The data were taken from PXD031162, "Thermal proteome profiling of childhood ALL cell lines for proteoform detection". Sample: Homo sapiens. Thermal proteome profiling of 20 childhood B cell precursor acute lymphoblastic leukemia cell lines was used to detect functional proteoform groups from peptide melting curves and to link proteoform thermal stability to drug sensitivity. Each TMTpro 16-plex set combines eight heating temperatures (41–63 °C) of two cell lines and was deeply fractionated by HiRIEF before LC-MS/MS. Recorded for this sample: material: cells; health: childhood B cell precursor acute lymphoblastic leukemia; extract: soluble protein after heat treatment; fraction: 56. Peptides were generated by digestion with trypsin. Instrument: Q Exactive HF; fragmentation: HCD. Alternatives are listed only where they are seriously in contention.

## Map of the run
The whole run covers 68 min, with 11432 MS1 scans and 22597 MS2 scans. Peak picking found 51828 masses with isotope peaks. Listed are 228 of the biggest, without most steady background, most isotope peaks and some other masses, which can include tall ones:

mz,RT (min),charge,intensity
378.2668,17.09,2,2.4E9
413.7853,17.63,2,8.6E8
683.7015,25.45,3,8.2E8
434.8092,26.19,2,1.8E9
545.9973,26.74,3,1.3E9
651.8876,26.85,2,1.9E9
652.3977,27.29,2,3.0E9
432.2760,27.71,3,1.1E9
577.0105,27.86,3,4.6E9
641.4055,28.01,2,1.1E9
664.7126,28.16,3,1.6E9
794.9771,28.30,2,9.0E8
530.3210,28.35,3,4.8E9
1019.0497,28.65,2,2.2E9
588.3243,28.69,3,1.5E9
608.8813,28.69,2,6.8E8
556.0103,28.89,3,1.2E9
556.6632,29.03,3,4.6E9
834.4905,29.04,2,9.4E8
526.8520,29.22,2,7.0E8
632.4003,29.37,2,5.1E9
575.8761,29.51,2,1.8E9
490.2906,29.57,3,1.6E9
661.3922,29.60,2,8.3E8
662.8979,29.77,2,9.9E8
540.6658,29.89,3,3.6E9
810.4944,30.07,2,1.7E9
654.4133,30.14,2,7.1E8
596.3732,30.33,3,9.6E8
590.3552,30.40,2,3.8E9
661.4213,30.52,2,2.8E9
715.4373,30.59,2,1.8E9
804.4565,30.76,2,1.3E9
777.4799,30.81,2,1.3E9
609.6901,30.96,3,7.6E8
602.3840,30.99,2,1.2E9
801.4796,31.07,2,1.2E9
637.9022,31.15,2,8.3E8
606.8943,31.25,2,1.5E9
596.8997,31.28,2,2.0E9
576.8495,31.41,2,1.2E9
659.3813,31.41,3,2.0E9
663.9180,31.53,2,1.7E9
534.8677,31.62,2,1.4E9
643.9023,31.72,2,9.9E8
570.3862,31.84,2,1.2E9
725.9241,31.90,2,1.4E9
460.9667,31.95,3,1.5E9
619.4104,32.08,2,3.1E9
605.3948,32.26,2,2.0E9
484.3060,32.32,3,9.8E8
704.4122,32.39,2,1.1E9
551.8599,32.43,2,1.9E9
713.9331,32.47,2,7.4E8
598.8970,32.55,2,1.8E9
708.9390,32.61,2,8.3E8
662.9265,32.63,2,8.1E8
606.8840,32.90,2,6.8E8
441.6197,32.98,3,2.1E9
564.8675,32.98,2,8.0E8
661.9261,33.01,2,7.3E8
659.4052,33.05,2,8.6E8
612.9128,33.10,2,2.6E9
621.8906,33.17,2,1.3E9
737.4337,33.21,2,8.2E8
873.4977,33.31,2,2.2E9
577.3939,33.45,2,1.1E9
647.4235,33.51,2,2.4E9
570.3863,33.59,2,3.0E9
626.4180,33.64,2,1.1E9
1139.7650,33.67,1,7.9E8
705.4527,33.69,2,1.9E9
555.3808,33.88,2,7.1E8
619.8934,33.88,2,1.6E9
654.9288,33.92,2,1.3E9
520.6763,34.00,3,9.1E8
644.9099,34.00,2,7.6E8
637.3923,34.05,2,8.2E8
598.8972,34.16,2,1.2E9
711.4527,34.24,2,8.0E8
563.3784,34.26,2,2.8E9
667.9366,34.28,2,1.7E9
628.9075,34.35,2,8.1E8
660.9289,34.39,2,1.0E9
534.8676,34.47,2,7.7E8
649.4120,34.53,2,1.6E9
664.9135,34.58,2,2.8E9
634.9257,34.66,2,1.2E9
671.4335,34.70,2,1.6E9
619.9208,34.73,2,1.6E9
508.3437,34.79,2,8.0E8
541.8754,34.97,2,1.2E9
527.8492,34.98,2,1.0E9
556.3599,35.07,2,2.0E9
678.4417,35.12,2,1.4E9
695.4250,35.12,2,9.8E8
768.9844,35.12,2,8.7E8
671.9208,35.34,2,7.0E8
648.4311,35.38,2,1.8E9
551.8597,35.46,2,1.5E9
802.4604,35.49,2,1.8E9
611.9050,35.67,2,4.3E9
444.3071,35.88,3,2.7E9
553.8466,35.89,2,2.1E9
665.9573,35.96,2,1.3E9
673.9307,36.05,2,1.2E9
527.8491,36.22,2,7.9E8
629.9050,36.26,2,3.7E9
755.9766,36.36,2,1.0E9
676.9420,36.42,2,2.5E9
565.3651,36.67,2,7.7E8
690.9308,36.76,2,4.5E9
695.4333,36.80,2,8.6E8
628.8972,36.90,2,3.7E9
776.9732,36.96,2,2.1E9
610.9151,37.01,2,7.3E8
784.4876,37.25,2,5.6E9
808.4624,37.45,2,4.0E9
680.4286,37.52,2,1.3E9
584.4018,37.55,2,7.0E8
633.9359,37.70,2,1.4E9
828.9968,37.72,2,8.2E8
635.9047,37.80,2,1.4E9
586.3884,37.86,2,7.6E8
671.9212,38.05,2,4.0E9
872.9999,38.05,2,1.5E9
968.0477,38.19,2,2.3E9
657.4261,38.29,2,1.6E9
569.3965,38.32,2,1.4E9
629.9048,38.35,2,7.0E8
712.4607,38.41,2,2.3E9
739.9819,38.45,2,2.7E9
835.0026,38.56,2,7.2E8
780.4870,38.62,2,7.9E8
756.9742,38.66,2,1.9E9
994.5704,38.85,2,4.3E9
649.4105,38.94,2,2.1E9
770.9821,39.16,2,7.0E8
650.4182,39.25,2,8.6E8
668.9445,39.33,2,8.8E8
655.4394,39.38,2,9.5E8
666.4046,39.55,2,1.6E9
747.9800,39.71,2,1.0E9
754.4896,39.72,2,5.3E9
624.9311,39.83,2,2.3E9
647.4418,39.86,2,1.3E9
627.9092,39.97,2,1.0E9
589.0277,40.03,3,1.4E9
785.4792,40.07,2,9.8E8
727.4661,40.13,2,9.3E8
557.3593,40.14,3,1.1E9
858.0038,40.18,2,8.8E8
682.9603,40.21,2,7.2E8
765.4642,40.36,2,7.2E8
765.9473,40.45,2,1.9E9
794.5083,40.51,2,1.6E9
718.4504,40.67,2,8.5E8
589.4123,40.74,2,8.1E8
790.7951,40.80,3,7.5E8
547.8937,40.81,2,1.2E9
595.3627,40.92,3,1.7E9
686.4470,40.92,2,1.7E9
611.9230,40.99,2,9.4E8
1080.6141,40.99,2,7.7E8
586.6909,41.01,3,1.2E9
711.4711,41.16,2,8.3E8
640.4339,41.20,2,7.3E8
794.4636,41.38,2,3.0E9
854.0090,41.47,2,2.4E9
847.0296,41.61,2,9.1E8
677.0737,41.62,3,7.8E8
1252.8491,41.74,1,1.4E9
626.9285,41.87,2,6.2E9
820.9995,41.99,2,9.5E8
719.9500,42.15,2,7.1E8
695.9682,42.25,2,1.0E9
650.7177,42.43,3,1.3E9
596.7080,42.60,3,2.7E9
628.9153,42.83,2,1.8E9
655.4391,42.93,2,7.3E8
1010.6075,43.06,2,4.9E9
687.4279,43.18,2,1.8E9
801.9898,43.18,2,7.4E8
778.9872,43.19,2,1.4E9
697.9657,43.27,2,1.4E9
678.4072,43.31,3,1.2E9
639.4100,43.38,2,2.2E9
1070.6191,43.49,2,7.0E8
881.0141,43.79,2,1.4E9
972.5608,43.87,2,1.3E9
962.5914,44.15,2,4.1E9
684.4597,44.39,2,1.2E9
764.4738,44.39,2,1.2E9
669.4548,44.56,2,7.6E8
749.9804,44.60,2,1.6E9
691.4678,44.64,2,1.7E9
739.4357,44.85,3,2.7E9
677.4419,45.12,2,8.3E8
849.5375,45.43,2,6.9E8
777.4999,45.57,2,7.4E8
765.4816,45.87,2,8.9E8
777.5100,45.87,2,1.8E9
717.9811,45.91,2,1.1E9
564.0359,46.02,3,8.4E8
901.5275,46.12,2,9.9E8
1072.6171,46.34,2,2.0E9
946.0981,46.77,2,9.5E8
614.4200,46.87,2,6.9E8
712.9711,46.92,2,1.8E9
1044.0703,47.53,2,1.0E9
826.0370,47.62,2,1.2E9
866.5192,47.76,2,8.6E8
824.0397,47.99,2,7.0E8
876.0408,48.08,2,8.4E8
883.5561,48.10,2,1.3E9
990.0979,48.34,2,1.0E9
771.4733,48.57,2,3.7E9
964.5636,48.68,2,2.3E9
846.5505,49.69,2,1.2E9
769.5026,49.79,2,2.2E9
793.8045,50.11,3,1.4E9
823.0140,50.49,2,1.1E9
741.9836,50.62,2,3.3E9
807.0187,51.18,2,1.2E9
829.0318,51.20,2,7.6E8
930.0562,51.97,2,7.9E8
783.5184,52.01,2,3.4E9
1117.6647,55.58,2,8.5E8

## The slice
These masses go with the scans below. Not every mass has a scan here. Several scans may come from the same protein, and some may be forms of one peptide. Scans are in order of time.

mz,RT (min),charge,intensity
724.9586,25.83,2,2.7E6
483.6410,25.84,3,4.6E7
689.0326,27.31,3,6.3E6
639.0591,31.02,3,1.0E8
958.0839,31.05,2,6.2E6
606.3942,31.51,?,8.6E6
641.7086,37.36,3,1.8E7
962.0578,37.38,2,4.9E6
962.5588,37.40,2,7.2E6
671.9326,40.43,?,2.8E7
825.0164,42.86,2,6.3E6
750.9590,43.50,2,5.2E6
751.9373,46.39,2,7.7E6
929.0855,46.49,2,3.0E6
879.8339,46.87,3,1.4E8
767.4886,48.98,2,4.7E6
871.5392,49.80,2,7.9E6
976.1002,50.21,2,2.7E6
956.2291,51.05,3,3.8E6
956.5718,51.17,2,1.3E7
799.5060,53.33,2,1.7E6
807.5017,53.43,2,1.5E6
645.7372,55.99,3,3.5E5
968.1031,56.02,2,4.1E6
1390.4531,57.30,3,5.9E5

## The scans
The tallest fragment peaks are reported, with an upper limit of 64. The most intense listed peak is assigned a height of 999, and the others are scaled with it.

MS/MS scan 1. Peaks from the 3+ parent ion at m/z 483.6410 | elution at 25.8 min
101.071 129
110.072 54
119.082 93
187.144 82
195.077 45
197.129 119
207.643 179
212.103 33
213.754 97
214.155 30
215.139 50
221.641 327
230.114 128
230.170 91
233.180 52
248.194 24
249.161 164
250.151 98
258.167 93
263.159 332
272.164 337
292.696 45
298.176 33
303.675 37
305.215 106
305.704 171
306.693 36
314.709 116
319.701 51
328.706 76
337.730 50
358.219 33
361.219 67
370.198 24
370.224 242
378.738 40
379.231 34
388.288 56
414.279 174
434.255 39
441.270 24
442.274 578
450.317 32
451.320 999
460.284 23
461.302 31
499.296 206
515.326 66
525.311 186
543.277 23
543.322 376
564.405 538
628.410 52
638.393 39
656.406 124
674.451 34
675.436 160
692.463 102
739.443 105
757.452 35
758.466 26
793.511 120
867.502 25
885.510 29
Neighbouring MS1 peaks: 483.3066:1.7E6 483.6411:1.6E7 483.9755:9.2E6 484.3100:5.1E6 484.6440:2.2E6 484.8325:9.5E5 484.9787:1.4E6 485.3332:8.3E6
Best candidate: [TMTpro]-HTLTQIK[TMTpro]
How sure: 99%
Source protein: T-complex protein 1 subunit zeta (CCT6A, P40227)
Fragment matches: 451.320 is y1, 442.274 is b1, 564.405 is y2, 543.322 is b2, 272.164 is b2++, 263.159 is b2-H2O++, 221.641 is b1++, 370.224 is b4-H2O++, 525.311 is b2-H2O, 414.279 is a1, 675.436 is y3-NH3, 101.071 is imm. Q, 230.114 is internal-TQ, 656.406 is b3, 793.511 is y4, 197.129 is internal-TL-H2O, 305.215 is intact tag, 739.443 is b4-H2O, 692.463 is y3, 187.144 is internal-TL-CO, 328.706 is b3++, 515.326 is a2, 110.072 is imm. H, 628.410 is a3, 319.701 is b3-H2O++, 215.139 is internal-TL, 434.255 is b5-H2O++, 638.393 is b3-H2O, 757.452 is b4, 379.231 is b4++, 674.451 is y3-H2O, 212.103 is internal-TQ-H2O, 885.510 is b5, 867.502 is b5-H2O

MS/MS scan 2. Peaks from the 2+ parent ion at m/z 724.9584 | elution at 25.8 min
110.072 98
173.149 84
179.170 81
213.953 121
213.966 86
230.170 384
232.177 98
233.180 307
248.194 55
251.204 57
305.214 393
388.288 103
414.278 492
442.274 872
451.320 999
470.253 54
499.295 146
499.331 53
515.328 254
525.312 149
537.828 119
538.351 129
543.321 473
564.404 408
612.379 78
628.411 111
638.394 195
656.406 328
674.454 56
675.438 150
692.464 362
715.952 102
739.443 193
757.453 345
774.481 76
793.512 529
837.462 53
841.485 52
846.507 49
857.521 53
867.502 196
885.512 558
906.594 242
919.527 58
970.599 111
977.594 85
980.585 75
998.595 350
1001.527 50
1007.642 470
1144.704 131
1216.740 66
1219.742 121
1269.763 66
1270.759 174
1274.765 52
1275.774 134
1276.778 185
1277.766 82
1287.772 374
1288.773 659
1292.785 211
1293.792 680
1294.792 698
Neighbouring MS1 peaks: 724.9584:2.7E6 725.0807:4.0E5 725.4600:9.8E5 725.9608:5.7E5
The same neutral mass as scan 1, at another charge and at about the same time. The peaks in common include scan 1's b2, b3, b4, b5, y1, y2, y3 and y4.
Best candidate: [TMTpro]-HTLTQIK[TMTpro]
How sure: 99%
Source protein: T-complex protein 1 subunit zeta (CCT6A, P40227)
Fragment matches: 451.320 is y1, 442.274 is b1, 885.512 is b5, 793.512 is y4, 414.278 is a1, 543.321 is b2, 1007.642 is y6, 564.404 is y2, 305.214 is intact tag, 692.464 is y3, 998.595 is b6, 757.453 is b4, 656.406 is b3, 515.328 is a2, 906.594 is y5, 867.502 is b5-H2O, 638.394 is b3-H2O, 739.443 is b4-H2O, 675.438 is y3-NH3, 525.312 is b2-H2O, 628.411 is a3, 970.599 is a6, 715.952 is prec-H2O++, 110.072 is imm. H, 980.585 is b6-H2O, 674.454 is y3-H2O, 857.521 is a5

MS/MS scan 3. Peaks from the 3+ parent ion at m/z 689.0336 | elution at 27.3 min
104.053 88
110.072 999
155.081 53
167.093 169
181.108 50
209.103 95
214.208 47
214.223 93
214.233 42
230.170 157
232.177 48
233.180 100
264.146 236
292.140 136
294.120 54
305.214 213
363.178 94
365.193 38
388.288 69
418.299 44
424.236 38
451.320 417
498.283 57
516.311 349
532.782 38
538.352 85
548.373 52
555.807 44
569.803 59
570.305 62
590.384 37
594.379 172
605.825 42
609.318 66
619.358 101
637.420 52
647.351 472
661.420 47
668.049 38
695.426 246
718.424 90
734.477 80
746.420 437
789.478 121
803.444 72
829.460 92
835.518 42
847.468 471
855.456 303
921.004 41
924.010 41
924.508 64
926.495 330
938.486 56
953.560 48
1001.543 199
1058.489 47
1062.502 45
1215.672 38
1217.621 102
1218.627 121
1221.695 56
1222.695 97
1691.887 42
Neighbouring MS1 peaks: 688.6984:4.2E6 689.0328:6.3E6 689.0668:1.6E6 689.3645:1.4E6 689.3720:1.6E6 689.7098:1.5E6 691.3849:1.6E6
Best candidate: not identified
A peptide near this m/z would explain some peaks: [TMTpro]-ITAAQHSVTGSAVSK[TMTpro] [z=3] - 451.320 is y1, 538.352 is y2, 590.384 is b3, 637.420 is y3, 661.420 is b4, 789.478 is b5, 953.560 is y7

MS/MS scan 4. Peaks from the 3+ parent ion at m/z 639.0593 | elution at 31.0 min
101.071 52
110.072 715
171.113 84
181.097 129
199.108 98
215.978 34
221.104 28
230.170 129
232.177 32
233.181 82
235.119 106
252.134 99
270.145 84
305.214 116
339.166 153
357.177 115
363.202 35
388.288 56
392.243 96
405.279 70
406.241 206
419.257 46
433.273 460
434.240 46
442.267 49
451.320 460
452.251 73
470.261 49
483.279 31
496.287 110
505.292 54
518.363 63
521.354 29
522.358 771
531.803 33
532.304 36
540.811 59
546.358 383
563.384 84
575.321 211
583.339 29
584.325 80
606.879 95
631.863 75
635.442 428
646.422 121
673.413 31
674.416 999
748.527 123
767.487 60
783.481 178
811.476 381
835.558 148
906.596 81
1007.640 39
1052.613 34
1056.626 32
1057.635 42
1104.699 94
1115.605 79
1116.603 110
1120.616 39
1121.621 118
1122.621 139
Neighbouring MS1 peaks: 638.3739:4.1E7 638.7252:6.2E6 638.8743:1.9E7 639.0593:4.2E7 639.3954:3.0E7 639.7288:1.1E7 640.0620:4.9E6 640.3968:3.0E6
Best candidate: [TMTpro]-QIQHPTASLIAK[TMTpro]
How sure: 99%
Source protein: T-complex protein 1 subunit zeta (CCT6A, P40227) (or a close relative)
Fragment matches: 674.416 is b3, 522.358 is y2, 110.072 is imm. H, 433.273 is b1, 451.320 is y1, 635.442 is y3, 546.358 is b2, 811.476 is b4, 575.321 is b8-H2O++, 406.241 is b4++, 783.481 is a4, 835.558 is y5, 181.097 is internal-PT-H2O, 748.527 is y4, 646.422 is a3, 305.214 is intact tag, 357.177 is internal-PTAS, 496.287 is b6-H2O++, 235.119 is internal-HP, 252.134 is internal-PTA-H2O, 199.108 is internal-PT, 1104.699 is y8, 171.113 is internal-PT-CO, 270.145 is internal-PTA, 906.596 is y6, 584.325 is b8++, 631.863 is b9-H2O++, 405.279 is a1, 518.363 is a2, 540.811 is b7++, 505.292 is b6++, 101.071 is imm. Q, 470.261 is internal-PTASL, 1007.640 is y7, 532.304 is b7-H2O++ M+1, 531.803 is b7-H2O++

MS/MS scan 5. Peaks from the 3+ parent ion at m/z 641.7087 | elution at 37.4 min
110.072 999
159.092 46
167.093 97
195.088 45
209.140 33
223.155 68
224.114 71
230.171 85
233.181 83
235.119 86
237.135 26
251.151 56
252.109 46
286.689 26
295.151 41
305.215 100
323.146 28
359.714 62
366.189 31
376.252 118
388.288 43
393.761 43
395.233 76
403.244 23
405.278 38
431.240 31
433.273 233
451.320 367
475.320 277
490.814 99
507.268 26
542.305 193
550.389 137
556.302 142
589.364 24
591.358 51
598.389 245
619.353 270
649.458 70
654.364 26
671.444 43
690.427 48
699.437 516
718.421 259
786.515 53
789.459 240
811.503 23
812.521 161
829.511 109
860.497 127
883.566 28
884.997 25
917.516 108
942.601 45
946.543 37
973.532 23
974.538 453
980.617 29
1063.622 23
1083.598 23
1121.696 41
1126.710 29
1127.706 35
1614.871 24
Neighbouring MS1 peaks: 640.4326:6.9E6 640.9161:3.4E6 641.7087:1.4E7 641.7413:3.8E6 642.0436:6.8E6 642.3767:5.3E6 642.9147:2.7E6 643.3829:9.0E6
Best candidate: [TMTpro]-QWVAAGGHITFK[TMTpro]
How sure: 99%
Source protein: RNA-binding protein 12 (RBM12, Q9NTZ6)
Fragment matches: 110.072 is imm. H, 699.437 is y3, 974.538 is b7, 451.320 is y1, 619.353 is b2, 718.421 is b3, 598.389 is y2, 789.459 is b4, 433.273 is b1, 812.521 is y4, 556.302 is b8++, 860.497 is b5, 917.516 is b6, 305.215 is intact tag, 167.093 is internal-GH-CO, 223.155 is internal-HI-CO, 251.151 is internal-HI, 591.358 is a2, 690.427 is a3, 159.092 is imm. W, 252.109 is internal-GGH, 195.088 is internal-GH, 405.278 is a1, 946.543 is a7, 323.146 is internal-AGGH, 654.364 is b10-H2O++, 1063.622 is y7

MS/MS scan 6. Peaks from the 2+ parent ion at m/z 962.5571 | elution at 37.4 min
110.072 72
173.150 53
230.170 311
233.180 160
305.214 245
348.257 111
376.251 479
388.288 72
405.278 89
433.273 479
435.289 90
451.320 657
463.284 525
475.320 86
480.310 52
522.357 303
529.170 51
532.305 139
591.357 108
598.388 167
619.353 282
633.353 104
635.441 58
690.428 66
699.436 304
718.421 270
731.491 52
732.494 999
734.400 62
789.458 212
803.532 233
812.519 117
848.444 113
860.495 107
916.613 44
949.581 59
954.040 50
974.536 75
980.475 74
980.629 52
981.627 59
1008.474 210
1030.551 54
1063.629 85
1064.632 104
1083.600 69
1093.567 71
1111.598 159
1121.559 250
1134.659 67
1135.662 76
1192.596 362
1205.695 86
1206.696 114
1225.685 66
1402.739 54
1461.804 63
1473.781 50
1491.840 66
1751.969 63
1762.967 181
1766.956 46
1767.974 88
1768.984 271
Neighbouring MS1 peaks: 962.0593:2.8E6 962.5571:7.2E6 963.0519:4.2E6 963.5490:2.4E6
Best candidate: [TMTpro]-QWVAAGGHITFK[TMTpro] isolated at M+1
How sure: 99%
Source protein: RNA-binding protein 12 (RBM12, Q9NTZ6)
Fragment matches: 451.320 is y1, 433.273 is b1, 699.436 is y3, 619.353 is b2, 718.421 is b3, 305.214 is intact tag, 789.458 is b4, 598.388 is y2, 1111.598 is b8, 812.519 is y4, 1206.696 is y9 M+1, 591.357 is a2, 860.495 is b5, 1064.632 is y7 M+1, 405.278 is a1, 1205.695 is y9, 1063.629 is y7, 1135.662 is y8 M+1, 974.536 is b7, 110.072 is imm. H, 1083.600 is a8, 1134.659 is y8, 690.428 is a3, 949.581 is y5

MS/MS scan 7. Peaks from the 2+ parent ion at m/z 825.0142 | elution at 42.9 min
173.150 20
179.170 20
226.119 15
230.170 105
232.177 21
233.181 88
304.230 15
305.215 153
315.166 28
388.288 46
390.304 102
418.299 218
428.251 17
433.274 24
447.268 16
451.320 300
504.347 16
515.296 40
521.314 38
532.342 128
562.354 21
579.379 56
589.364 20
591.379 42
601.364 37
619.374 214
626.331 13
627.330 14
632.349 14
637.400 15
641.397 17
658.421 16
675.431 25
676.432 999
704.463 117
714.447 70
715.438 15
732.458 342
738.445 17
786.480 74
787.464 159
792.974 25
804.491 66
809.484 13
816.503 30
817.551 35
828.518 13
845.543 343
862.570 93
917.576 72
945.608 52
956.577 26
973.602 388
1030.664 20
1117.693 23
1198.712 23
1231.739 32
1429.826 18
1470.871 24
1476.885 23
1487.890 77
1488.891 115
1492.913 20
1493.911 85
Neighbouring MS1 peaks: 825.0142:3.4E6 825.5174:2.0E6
Best candidate: [TMTpro]-LNSLLQPQK[TMTpro]
How sure: 99%
Source protein: Autophagy-related protein 2 homolog B (ATG2B, Q96BY7)
Fragment matches: 676.432 is y3, 973.602 is b6, 845.543 is b5, 732.458 is b4, 451.320 is y1, 418.299 is b1, 619.374 is b3, 787.464 is y4-NH3, 305.215 is intact tag, 532.342 is b2, 704.463 is a4, 390.304 is a1, 786.480 is y4-H2O, 917.576 is y5, 714.447 is b4-H2O, 804.491 is y4, 579.379 is y2, 945.608 is a6, 591.379 is a3, 601.364 is b3-H2O, 817.551 is a5, 1231.739 is y8, 816.503 is prec-NH3++, 315.166 is internal-NSL, 956.577 is b6-NH3, 1117.693 is y7, 1198.712 is b8, 562.354 is y2-NH3, 1030.664 is y6, 428.251 is internal-NSLL, 504.347 is a2, 658.421 is y3-H2O, 226.119 is internal-QP, 715.438 is b4-NH3, 828.518 is b5-NH3

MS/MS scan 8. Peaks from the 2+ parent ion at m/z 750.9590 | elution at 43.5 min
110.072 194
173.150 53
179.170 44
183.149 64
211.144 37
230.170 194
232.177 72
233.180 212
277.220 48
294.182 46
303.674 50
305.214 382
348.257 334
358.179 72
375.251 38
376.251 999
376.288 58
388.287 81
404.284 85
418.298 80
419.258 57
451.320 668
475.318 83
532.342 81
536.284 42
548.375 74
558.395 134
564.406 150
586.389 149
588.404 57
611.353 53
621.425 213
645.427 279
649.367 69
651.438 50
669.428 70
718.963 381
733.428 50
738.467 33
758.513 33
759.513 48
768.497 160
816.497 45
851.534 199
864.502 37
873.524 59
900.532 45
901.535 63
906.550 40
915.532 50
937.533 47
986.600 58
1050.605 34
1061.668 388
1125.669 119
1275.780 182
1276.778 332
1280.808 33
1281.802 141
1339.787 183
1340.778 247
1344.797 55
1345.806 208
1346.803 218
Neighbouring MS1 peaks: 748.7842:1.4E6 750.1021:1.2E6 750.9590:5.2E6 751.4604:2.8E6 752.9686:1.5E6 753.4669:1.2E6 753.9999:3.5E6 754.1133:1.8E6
Best candidate: [TMTpro]-APIM[Oxidation]FGIK[TMTpro]
How sure: 99%
Source protein: Bifunctional UDP-N-acetylglucosamine 2-epimerase/N-acetylmannosamine kinase (GNE, Q9Y223)
Fragment matches: 376.251 is b1, 451.320 is y1, 1061.668 is y7-CH4SO, 305.214 is intact tag, 718.963 is prec-CH4SO++, 348.257 is a1, 621.425 is y3, 851.534 is y5-CH4SO, 768.497 is y4, 564.406 is y2, 586.389 is b3, 558.395 is a3, 1125.669 is y7, 358.179 is internal-PIM[Oxidation], 669.428 is b4-CH4SO, 873.524 is b6-CH4SO, 986.600 is b7-CH4SO, 915.532 is y5, 733.428 is b4, 816.497 is b5-CH4SO, 1050.605 is b7

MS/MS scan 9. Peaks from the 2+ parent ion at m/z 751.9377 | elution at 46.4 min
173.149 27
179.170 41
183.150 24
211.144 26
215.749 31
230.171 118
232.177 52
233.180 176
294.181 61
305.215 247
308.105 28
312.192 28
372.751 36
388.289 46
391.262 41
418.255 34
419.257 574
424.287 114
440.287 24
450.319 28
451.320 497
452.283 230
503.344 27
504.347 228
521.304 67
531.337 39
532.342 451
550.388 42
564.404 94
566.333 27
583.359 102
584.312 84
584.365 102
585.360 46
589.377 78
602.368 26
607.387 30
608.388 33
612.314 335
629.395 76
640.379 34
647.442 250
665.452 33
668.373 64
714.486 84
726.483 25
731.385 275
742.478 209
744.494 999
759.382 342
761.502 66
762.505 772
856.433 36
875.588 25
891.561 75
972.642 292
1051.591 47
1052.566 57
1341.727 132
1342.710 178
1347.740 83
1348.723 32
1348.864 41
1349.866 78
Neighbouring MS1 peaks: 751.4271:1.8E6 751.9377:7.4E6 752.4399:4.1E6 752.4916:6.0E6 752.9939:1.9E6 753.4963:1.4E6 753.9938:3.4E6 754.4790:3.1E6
Best candidate: [TMTpro]-FC[Carbamidomethyl]FPPVK[TMTpro]
How sure: 99%
Source protein: Bifunctional UDP-N-acetylglucosamine 2-epimerase/N-acetylmannosamine kinase (GNE, Q9Y223)
Fragment matches: 744.494 is y4, 451.320 is y1, 759.382 is b3, 612.314 is b2, 731.385 is a3, 647.442 is y3, 305.215 is intact tag, 452.283 is b1, 424.287 is a1, 891.561 is y5, 294.181 is internal-PPV, 1052.566 is b6, 1051.591 is y6, 550.388 is y2, 372.751 is y4++, 856.433 is b4, 726.483 is y4-H2O
Probably mixed in: [TMTpro]-NIPIPTLK[TMTpro] [z=2] - 532.342 is b2, 564.404 is y2, 629.395 is b3, 665.452 is y3, 742.478 is b4, 762.505 is y4, 875.588 is y5, 972.642 is y6

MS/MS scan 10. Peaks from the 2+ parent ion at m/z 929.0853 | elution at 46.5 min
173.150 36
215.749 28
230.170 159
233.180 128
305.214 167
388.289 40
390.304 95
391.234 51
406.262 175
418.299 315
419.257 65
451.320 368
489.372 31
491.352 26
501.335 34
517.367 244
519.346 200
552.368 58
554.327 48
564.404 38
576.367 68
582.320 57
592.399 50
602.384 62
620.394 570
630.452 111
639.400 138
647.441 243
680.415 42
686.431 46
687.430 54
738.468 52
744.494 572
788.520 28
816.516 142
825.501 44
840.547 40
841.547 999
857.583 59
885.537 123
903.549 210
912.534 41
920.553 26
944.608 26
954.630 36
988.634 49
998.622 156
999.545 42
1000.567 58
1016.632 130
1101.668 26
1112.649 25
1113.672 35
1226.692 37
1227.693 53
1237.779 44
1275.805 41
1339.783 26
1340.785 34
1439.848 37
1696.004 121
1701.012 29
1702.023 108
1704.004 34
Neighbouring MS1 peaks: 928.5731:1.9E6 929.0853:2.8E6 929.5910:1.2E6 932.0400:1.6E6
Best candidate: [TMTpro]-TLTPVSLPPPVK[TMTpro]
How sure: 99%
Source protein: Glucocorticoid modulatory element-binding protein 2 (GMEB2, Q9UKD1)
Fragment matches: 841.547 is y5, 744.494 is y4, 620.394 is b3, 451.320 is y1, 647.441 is y3, 903.549 is b6, 519.346 is b2, 406.262 is b1, 305.214 is intact tag, 998.622 is b7-H2O, 816.516 is b5, 1016.632 is b7, 885.537 is b6-H2O, 602.384 is b3-H2O, 391.234 is internal-PPPV, 592.399 is a3, 988.634 is a7, 1237.779 is y9, 954.630 is y6, 501.335 is b2-H2O, 788.520 is a5, 491.352 is a2

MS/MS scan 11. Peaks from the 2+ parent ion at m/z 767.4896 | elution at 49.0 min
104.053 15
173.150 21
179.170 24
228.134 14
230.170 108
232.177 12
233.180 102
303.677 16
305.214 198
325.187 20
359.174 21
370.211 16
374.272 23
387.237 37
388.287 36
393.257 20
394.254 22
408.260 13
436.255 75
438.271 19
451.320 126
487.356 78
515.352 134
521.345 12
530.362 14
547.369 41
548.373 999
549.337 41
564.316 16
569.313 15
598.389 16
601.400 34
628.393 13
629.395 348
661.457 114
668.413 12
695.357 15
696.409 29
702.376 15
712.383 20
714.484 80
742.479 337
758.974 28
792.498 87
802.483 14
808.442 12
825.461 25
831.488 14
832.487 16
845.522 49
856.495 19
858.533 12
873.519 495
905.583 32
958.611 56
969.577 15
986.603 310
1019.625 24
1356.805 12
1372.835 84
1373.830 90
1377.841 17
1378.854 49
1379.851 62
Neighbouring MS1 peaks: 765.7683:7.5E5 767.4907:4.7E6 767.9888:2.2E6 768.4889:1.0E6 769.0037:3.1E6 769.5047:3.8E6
Best candidate: [TMTpro]-PLNIMIPK[TMTpro]
How sure: 99%
Source protein: Transportin-1 (TNPO1, Q92973) (or a close relative)
Fragment matches: 548.373 is y2, 873.519 is b5, 629.395 is b3, 742.479 is b4, 986.603 is b6, 305.214 is intact tag, 515.352 is b2, 451.320 is y1, 661.457 is y3, 792.498 is y4, 714.484 is a4, 487.356 is a2, 958.611 is a6, 845.522 is a5, 601.400 is a3, 905.583 is y5, 758.974 is prec-NH3++, 1019.625 is y6, 374.272 is a1, 359.174 is internal-NIM, 856.495 is b5-NH3, 969.577 is b6-NH3, 104.053 is imm. M, 228.134 is internal-LN, 530.362 is y2-H2O

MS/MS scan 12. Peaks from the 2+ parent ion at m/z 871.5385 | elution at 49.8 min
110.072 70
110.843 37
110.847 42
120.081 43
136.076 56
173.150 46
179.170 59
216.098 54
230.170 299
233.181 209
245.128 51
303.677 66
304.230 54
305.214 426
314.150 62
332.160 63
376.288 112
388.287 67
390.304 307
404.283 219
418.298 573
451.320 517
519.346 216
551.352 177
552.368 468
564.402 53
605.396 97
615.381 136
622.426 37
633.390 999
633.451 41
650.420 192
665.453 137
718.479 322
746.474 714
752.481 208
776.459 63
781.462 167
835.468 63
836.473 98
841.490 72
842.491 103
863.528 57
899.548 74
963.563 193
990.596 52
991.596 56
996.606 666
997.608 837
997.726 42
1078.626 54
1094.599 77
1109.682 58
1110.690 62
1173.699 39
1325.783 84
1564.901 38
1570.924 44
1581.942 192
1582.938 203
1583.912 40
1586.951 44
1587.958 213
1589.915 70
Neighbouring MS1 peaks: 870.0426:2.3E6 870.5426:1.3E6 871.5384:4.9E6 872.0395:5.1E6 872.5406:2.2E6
Best candidate: [TMTpro]-ITNIPFSITK[TMTpro]
How sure: 99%
Source protein: RNA-binding protein 12 (RBM12, Q9NTZ6)
Fragment matches: 633.390 is b3, 997.608 is y6 M+1, 746.474 is b4, 996.606 is y6, 418.298 is b1, 451.320 is y1, 552.368 is y2, 305.214 is intact tag, 718.479 is a4, 390.304 is a1, 519.346 is b2, 752.481 is y4, 665.453 is y3, 615.381 is b3-H2O, 605.396 is a3, 899.548 is y5, 332.160 is internal-PFS, 314.150 is internal-PFS-H2O, 1110.690 is y7 M+1, 1109.682 is y7, 991.596 is b6 M+1, 216.098 is internal-TN, 990.596 is b6, 245.128 is internal-PF, 120.081 is imm. F

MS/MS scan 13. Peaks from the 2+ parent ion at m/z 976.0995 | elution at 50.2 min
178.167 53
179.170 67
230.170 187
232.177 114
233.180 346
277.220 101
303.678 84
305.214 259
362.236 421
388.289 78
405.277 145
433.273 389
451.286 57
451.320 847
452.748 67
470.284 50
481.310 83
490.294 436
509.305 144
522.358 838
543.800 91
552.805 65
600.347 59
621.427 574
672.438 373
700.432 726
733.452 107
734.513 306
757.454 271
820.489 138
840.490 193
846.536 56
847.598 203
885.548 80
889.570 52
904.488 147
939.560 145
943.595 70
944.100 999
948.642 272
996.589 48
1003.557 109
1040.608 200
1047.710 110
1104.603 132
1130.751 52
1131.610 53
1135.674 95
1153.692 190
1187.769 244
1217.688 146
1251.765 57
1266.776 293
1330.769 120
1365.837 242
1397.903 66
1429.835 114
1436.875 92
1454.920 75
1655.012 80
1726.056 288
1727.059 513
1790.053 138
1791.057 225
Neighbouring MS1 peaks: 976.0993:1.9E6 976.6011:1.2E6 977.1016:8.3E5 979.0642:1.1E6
Best candidate: [TMTpro]-GAGPIGM[Oxidation]VTLLVAK[TMTpro]
How sure: 99%
Source protein: Sorbitol dehydrogenase (SORD, Q00796)
Fragment matches: 944.100 is prec-CH4SO++, 451.320 is y1, 522.358 is y2, 700.432 is b5, 621.427 is y3, 490.294 is b3, 362.236 is b1, 433.273 is b2, 672.438 is a5, 734.513 is y4, 1266.776 is b11-CH4SO, 948.642 is y6, 757.454 is b6, 305.214 is intact tag, 1187.769 is y9-CH4SO, 1365.837 is b12-CH4SO, 847.598 is y5, 1040.608 is b9-CH4SO, 840.490 is b7-CH4SO, 1153.692 is b10-CH4SO, 904.488 is b7, 1217.688 is b10, 405.277 is a2, 939.560 is b8-CH4SO, 1104.603 is b9, 1330.769 is b11, 1429.835 is b12, 1047.710 is y7, 1003.557 is b8, 1436.875 is b13-CH4SO, 1454.920 is y12-CH4SO, 1397.903 is y11-CH4SO, 1251.765 is y9, 1130.751 is y8-CH4SO

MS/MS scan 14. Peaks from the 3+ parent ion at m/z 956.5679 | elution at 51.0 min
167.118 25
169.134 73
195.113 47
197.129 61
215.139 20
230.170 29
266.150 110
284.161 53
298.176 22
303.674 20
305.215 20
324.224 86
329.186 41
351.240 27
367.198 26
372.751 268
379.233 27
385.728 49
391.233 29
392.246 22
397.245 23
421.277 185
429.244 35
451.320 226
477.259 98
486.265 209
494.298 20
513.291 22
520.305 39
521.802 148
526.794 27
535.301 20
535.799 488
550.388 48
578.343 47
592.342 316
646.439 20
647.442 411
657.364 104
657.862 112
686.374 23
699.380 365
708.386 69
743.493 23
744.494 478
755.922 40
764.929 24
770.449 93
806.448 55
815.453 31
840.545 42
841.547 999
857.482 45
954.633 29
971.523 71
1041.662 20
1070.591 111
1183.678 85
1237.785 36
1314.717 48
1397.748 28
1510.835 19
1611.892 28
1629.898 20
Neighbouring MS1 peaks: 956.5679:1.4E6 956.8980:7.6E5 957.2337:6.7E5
Best candidate: [TMTpro]-SQHLSNVLMTLTPVSLPPPVK[TMTpro] isolated at M+1
How sure: 99%
Source protein: Glucocorticoid modulatory element-binding protein 2 (GMEB2, Q9UKD1)
Fragment matches: 841.547 is y5, 535.799 is b7++, 744.494 is y4, 647.442 is y3, 699.380 is b10-H2O++, 592.342 is b8++, 372.751 is y4++, 451.320 is y1, 486.265 is b6++, 421.277 is y5++, 657.862 is b9++, 1070.591 is b7, 266.150 is internal-PVS-H2O, 657.364 is b3, 477.259 is b6-H2O++, 770.449 is b4, 324.224 is y3++, 1183.678 is b8, 169.134 is internal-PV-CO, 971.523 is b6, 708.386 is b10++, 197.129 is internal-PV, 806.448 is b12-H2O++, 284.161 is internal-PVS, 385.728 is b4++, 550.388 is y2, 1314.717 is b9, 195.113 is internal-PP, 857.482 is b5, 329.186 is b3++, 755.922 is b11-H2O++, 520.305 is b2, 1237.785 is y9, 429.244 is b5++, 815.453 is b12++, 954.633 is y6, 391.233 is internal-PPPV, 1611.892 is b12-H2O, 1397.748 is b10-H2O, 526.794 is b7-H2O++, 167.118 is internal-PP-CO, 764.929 is b11++, 397.245 is internal-PVSL, 298.176 is internal-TPV, 392.246 is b1, 215.139 is internal-TL, 305.215 is intact tag, 1629.898 is b12, 1041.662 is y7, 494.298 is internal-PVSLP, 1510.835 is b11-H2O

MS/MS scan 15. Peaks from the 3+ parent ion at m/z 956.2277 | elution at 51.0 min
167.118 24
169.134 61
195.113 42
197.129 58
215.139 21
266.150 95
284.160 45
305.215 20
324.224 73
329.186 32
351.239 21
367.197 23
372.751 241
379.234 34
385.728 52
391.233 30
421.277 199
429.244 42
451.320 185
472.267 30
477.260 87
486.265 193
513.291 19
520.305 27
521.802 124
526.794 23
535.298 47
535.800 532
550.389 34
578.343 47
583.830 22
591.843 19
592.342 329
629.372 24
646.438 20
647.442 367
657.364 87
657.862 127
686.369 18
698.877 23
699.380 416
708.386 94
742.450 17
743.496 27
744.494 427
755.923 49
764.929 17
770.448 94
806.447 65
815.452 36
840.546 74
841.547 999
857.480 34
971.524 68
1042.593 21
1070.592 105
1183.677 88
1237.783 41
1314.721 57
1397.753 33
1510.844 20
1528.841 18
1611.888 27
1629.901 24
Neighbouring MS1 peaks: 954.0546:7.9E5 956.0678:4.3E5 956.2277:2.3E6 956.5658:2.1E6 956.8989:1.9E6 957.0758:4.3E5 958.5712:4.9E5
Compared with scan 10, the neutral mass is about 1009.51 Da heavier. Recurring here: that scan's y1, y3, y4, y5 and y9. Moved by the same mass: that scan's b2 to 1528.841 (b11 here), b3 to 1629.901 (b12 here).
Best candidate: [TMTpro]-SQHLSNVLMTLTPVSLPPPVK[TMTpro]
How sure: 99%
Source protein: Glucocorticoid modulatory element-binding protein 2 (GMEB2, Q9UKD1)
Fragment matches: 841.547 is y5, 535.800 is b7++, 744.494 is y4, 699.380 is b10-H2O++, 647.442 is y3, 592.342 is b8++, 372.751 is y4++, 421.277 is y5++, 486.265 is b6++, 451.320 is y1, 657.862 is b9++, 1070.592 is b7, 266.150 is internal-PVS-H2O, 770.448 is b4, 708.386 is b10++, 1183.677 is b8, 657.364 is b3, 477.260 is b6-H2O++, 324.224 is y3++, 971.524 is b6, 806.447 is b12-H2O++, 169.134 is internal-PV-CO, 197.129 is internal-PV, 1314.721 is b9, 385.728 is b4++, 755.923 is b11-H2O++, 284.160 is internal-PVS, 429.244 is b5++, 195.113 is internal-PP, 1237.783 is y9, 815.452 is b12++, 857.480 is b5, 550.389 is y2, 1397.753 is b10-H2O, 329.186 is b3++, 391.233 is internal-PPPV, 1611.888 is b12-H2O, 520.305 is b2, 629.372 is a3, 1629.901 is b12, 167.118 is internal-PP-CO, 526.794 is b7-H2O++, 583.830 is b8-NH3++, 1042.593 is a7, 215.139 is internal-TL, 305.215 is intact tag, 1510.844 is b11-H2O, 1528.841 is b11, 764.929 is b11++, 742.450 is a4

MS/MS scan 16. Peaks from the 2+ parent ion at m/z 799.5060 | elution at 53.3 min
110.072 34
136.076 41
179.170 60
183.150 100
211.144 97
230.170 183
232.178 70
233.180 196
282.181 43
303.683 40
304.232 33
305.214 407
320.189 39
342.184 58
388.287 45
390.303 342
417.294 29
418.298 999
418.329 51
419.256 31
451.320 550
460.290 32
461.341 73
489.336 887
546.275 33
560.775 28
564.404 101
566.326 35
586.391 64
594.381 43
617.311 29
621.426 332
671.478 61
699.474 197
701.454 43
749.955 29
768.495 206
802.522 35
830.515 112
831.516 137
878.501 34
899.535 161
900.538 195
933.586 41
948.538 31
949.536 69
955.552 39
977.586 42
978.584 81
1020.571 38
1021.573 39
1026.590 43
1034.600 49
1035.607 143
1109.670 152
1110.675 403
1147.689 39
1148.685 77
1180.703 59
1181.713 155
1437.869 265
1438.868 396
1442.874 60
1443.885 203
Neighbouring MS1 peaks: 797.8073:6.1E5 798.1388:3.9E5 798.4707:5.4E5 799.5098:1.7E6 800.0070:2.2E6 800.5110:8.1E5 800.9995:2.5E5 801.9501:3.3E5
Compared with scan 8, the neutral mass is about 97.09 Da heavier. Shared peaks include scan 8's y1, y2, y3 and y4. Moved by the same mass: scan 8's b4 to 830.515 (b5 here), b7 to 1147.689 (b8 here).
Best candidate: [TMTpro]-LAPIMFGIK[TMTpro]
How sure: 99%
Source protein: Bifunctional UDP-N-acetylglucosamine 2-epimerase/N-acetylmannosamine kinase (GNE, Q9Y223)
Fragment matches: 418.298 is b1, 489.336 is b2, 451.320 is y1, 305.214 is intact tag, 390.303 is a1, 621.426 is y3, 768.495 is y4, 699.474 is b4, 899.535 is y5, 1109.670 is y7, 830.515 is b5, 564.404 is y2, 183.150 is internal-PI-CO, 211.144 is internal-PI, 461.341 is a2, 586.391 is b3, 671.478 is a4, 1180.703 is y8, 342.184 is internal-PIM, 1034.600 is b7, 282.181 is internal-API, 977.586 is b6, 1147.689 is b8, 802.522 is a5, 546.275 is internal-PIMFG

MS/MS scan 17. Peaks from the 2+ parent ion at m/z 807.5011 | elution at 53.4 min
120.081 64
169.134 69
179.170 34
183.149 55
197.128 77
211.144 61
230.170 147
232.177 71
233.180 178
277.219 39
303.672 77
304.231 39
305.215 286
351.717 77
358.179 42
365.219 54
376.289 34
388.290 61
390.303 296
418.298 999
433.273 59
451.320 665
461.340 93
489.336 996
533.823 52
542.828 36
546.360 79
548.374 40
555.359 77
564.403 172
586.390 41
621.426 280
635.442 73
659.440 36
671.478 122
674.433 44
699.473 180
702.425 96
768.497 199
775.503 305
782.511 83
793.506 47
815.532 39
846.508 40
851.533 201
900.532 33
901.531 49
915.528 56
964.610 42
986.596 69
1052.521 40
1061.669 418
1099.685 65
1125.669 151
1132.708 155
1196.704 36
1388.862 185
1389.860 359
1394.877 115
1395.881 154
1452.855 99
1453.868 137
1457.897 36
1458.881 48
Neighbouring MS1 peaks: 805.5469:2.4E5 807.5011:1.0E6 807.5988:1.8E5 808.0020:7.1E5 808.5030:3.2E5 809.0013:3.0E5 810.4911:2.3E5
Relative to scan 16, the neutral mass is about 15.99 Da heavier. The peaks in common include that scan's b1, b2, b3, b4, y1, y2, y3 and y4. Shifted by that mass: scan 16's b5 to 846.508, y5 to 915.528, y7 to 1125.669, y8 to 1196.704.
Best candidate: [TMTpro]-LAPIM[Oxidation]FGIK[TMTpro]
How sure: 99%
Source protein: Bifunctional UDP-N-acetylglucosamine 2-epimerase/N-acetylmannosamine kinase (GNE, Q9Y223)
Fragment matches: 418.298 is b1, 489.336 is b2, 451.320 is y1, 1061.669 is y7-CH4SO, 775.503 is prec-CH4SO++, 390.303 is a1, 305.215 is intact tag, 621.426 is y3, 851.533 is y5-CH4SO, 768.497 is y4, 699.473 is b4, 564.403 is y2, 1132.708 is y8-CH4SO, 1125.669 is y7, 671.478 is a4, 461.340 is a2, 782.511 is b5-CH4SO, 986.596 is b7-CH4SO, 1099.685 is b8-CH4SO, 120.081 is imm. F, 211.144 is internal-PI, 915.528 is y5, 183.149 is internal-PI-CO, 964.610 is y6-CH4SO, 358.179 is internal-PIM[Oxidation], 586.390 is b3, 846.508 is b5, 1196.704 is y8

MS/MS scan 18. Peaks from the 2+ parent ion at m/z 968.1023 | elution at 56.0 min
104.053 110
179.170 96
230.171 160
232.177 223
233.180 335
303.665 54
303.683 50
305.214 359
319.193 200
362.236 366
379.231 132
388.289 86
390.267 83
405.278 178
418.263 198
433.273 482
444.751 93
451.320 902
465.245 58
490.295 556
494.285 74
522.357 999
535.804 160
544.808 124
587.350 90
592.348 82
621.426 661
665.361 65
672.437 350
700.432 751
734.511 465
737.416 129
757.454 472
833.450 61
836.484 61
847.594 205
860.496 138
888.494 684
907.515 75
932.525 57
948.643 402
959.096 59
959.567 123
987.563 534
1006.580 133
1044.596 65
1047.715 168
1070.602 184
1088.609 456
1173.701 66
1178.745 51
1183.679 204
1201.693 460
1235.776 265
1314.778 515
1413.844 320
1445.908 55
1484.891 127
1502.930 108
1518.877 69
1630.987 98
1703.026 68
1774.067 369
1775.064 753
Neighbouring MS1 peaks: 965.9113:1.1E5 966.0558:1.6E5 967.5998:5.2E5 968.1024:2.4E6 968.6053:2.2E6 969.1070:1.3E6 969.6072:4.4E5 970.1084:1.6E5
Against scan 13, the neutral mass is about 15.99 Da lighter. Shared peaks include that scan's b6, y1, y2, y3, y4, y5, y6 and y7. Moved by the same mass: scan 13's b7 to 888.494, b8 to 987.563, b9 to 1088.609, b10 to 1201.693, b11 to 1314.778.
Best candidate: [TMTpro]-GAGPIGMVTLLVAK[TMTpro]
How sure: 99%
Source protein: Sorbitol dehydrogenase (SORD, Q00796)
Fragment matches: 522.357 is y2, 451.320 is y1, 700.432 is b5, 888.494 is b7, 621.426 is y3, 490.295 is b3, 987.563 is b8, 1314.778 is b11, 433.273 is b2, 757.454 is b6, 734.511 is y4, 1201.693 is b10, 1088.609 is b9, 948.643 is y6, 362.236 is b1, 305.214 is intact tag, 672.437 is a5, 1413.844 is b12, 1235.776 is y9, 847.594 is y5, 1183.679 is b10-H2O, 1070.602 is b9-H2O, 405.278 is a2, 1047.715 is y7, 860.496 is a7, 1484.891 is b13, 959.567 is a8, 104.053 is imm. M, 1502.930 is y12, 587.350 is b4, 1173.701 is a10, 959.096 is prec-H2O++, 1445.908 is y11, 1178.745 is y8

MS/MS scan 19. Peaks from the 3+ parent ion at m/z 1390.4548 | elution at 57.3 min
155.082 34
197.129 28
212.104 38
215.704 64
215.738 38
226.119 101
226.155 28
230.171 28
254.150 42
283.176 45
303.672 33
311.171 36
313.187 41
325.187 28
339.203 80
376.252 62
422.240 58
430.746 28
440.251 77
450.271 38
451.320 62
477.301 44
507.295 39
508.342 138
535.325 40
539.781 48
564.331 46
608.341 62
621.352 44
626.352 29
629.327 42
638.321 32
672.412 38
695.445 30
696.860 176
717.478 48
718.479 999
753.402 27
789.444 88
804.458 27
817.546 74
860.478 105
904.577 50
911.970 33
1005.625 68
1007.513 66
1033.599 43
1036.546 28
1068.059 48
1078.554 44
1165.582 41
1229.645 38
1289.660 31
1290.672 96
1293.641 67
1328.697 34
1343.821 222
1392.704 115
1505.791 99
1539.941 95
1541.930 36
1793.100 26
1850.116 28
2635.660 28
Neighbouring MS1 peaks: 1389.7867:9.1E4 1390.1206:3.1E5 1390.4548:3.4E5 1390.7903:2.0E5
Best candidate: [TMTpro]-ATSGPAAM[Oxidation]ASQVLTQSAQLALGPGVPVPQLTSVPLGK[TMTpro] isolated at M+2
How sure: 95%
Source protein: Glucocorticoid modulatory element-binding protein 2 (GMEB2, Q9UKD1)
Fragment matches: 718.479 is y4, 1343.821 is y10, 508.342 is y2, 1392.704 is b12, 860.478 is b7, 226.119 is internal-PQ, 1505.791 is b13, 1539.941 is y12, 789.444 is b6, 339.203 is internal-PQL, 440.251 is internal-PQLT, 817.546 is y5, 1005.625 is y7, 1293.641 is b11, 1007.513 is b8, 376.252 is b1, 451.320 is y1, 422.240 is internal-PVPQ, 904.577 is y6, 564.331 is b3, 1078.554 is b9, 477.301 is b2, 621.352 is b4, 254.150 is internal-PGV, 313.187 is internal-AQL, 1165.582 is b10, 535.325 is internal-PVPQL, 450.271 is internal-PGVPV, 672.412 is y10++, 1229.645 is b11-CH4SO, 212.104 is internal-GPG, 311.171 is internal-GPGV, 155.082 is internal-GP, 626.352 is internal-PQLTSV, 325.187 is internal-VPQ, 1850.116 is y16, 197.129 is internal-VP, 1793.100 is y15

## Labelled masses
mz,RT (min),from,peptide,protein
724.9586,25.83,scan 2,[TMTpro]-HTLTQIK[TMTpro],CCT6A
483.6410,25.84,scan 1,[TMTpro]-HTLTQIK[TMTpro],CCT6A
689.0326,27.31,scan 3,unknown,-
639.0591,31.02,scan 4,[TMTpro]-QIQHPTASLIAK[TMTpro],CCT6A (or a close relative)
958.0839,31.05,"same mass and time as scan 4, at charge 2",[TMTpro]-QIQHPTASLIAK[TMTpro],CCT6A (or a close relative)
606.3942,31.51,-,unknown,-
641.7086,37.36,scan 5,[TMTpro]-QWVAAGGHITFK[TMTpro],RBM12
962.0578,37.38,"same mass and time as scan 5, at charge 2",[TMTpro]-QWVAAGGHITFK[TMTpro],RBM12
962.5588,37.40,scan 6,[TMTpro]-QWVAAGGHITFK[TMTpro] isolated at M+1,RBM12
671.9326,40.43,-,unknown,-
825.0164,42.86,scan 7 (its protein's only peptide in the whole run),[TMTpro]-LNSLLQPQK[TMTpro],ATG2B (rests on one peptide)
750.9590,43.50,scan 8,[TMTpro]-APIM[Oxidation]FGIK[TMTpro],GNE
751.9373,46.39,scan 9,[TMTpro]-FC[Carbamidomethyl]FPPVK[TMTpro],GNE
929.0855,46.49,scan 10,[TMTpro]-TLTPVSLPPPVK[TMTpro],GMEB2
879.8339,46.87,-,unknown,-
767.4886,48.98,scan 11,[TMTpro]-PLNIMIPK[TMTpro],TNPO1 (or a close relative)
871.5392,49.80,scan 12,[TMTpro]-ITNIPFSITK[TMTpro],RBM12
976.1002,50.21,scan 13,[TMTpro]-GAGPIGM[Oxidation]VTLLVAK[TMTpro],SORD
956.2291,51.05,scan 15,[TMTpro]-SQHLSNVLMTLTPVSLPPPVK[TMTpro],GMEB2
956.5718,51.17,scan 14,[TMTpro]-SQHLSNVLMTLTPVSLPPPVK[TMTpro] isolated at M+1,GMEB2
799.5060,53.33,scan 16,[TMTpro]-LAPIMFGIK[TMTpro],GNE
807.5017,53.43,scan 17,[TMTpro]-LAPIM[Oxidation]FGIK[TMTpro],GNE
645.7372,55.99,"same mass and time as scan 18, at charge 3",[TMTpro]-GAGPIGMVTLLVAK[TMTpro],SORD
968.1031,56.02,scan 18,[TMTpro]-GAGPIGMVTLLVAK[TMTpro],SORD
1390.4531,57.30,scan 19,[TMTpro]-ATSGPAAM[Oxidation]ASQVLTQSAQLALGPGVPVPQLTSVPLGK[TMTpro] isolated at M+2,GMEB2

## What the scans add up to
- Scans 1, 2 and 4: 2 peptides of T-complex protein 1 subunit zeta (CCT6A, P40227). These scans cover residues 68-79 and 382-388 of its 531 residues. 1 of the peptides could also come from a close relative.
- Scans 5, 6 and 12: 2 peptides of RNA-binding protein 12 (RBM12, Q9NTZ6). These scans cover residues 381-392 and 548-557 of its 932 residues.
- Scans 8, 9, 16 and 17: 3 peptides of Bifunctional UDP-N-acetylglucosamine 2-epimerase/N-acetylmannosamine kinase (GNE, Q9Y223). These scans cover residues 25-33 and 387-393 of its 722 residues.
- Scans 10, 14, 15 and 19: 3 peptides of Glucocorticoid modulatory element-binding protein 2 (GMEB2, Q9UKD1). These scans cover residues 337-357 and 364-400 of its 530 residues.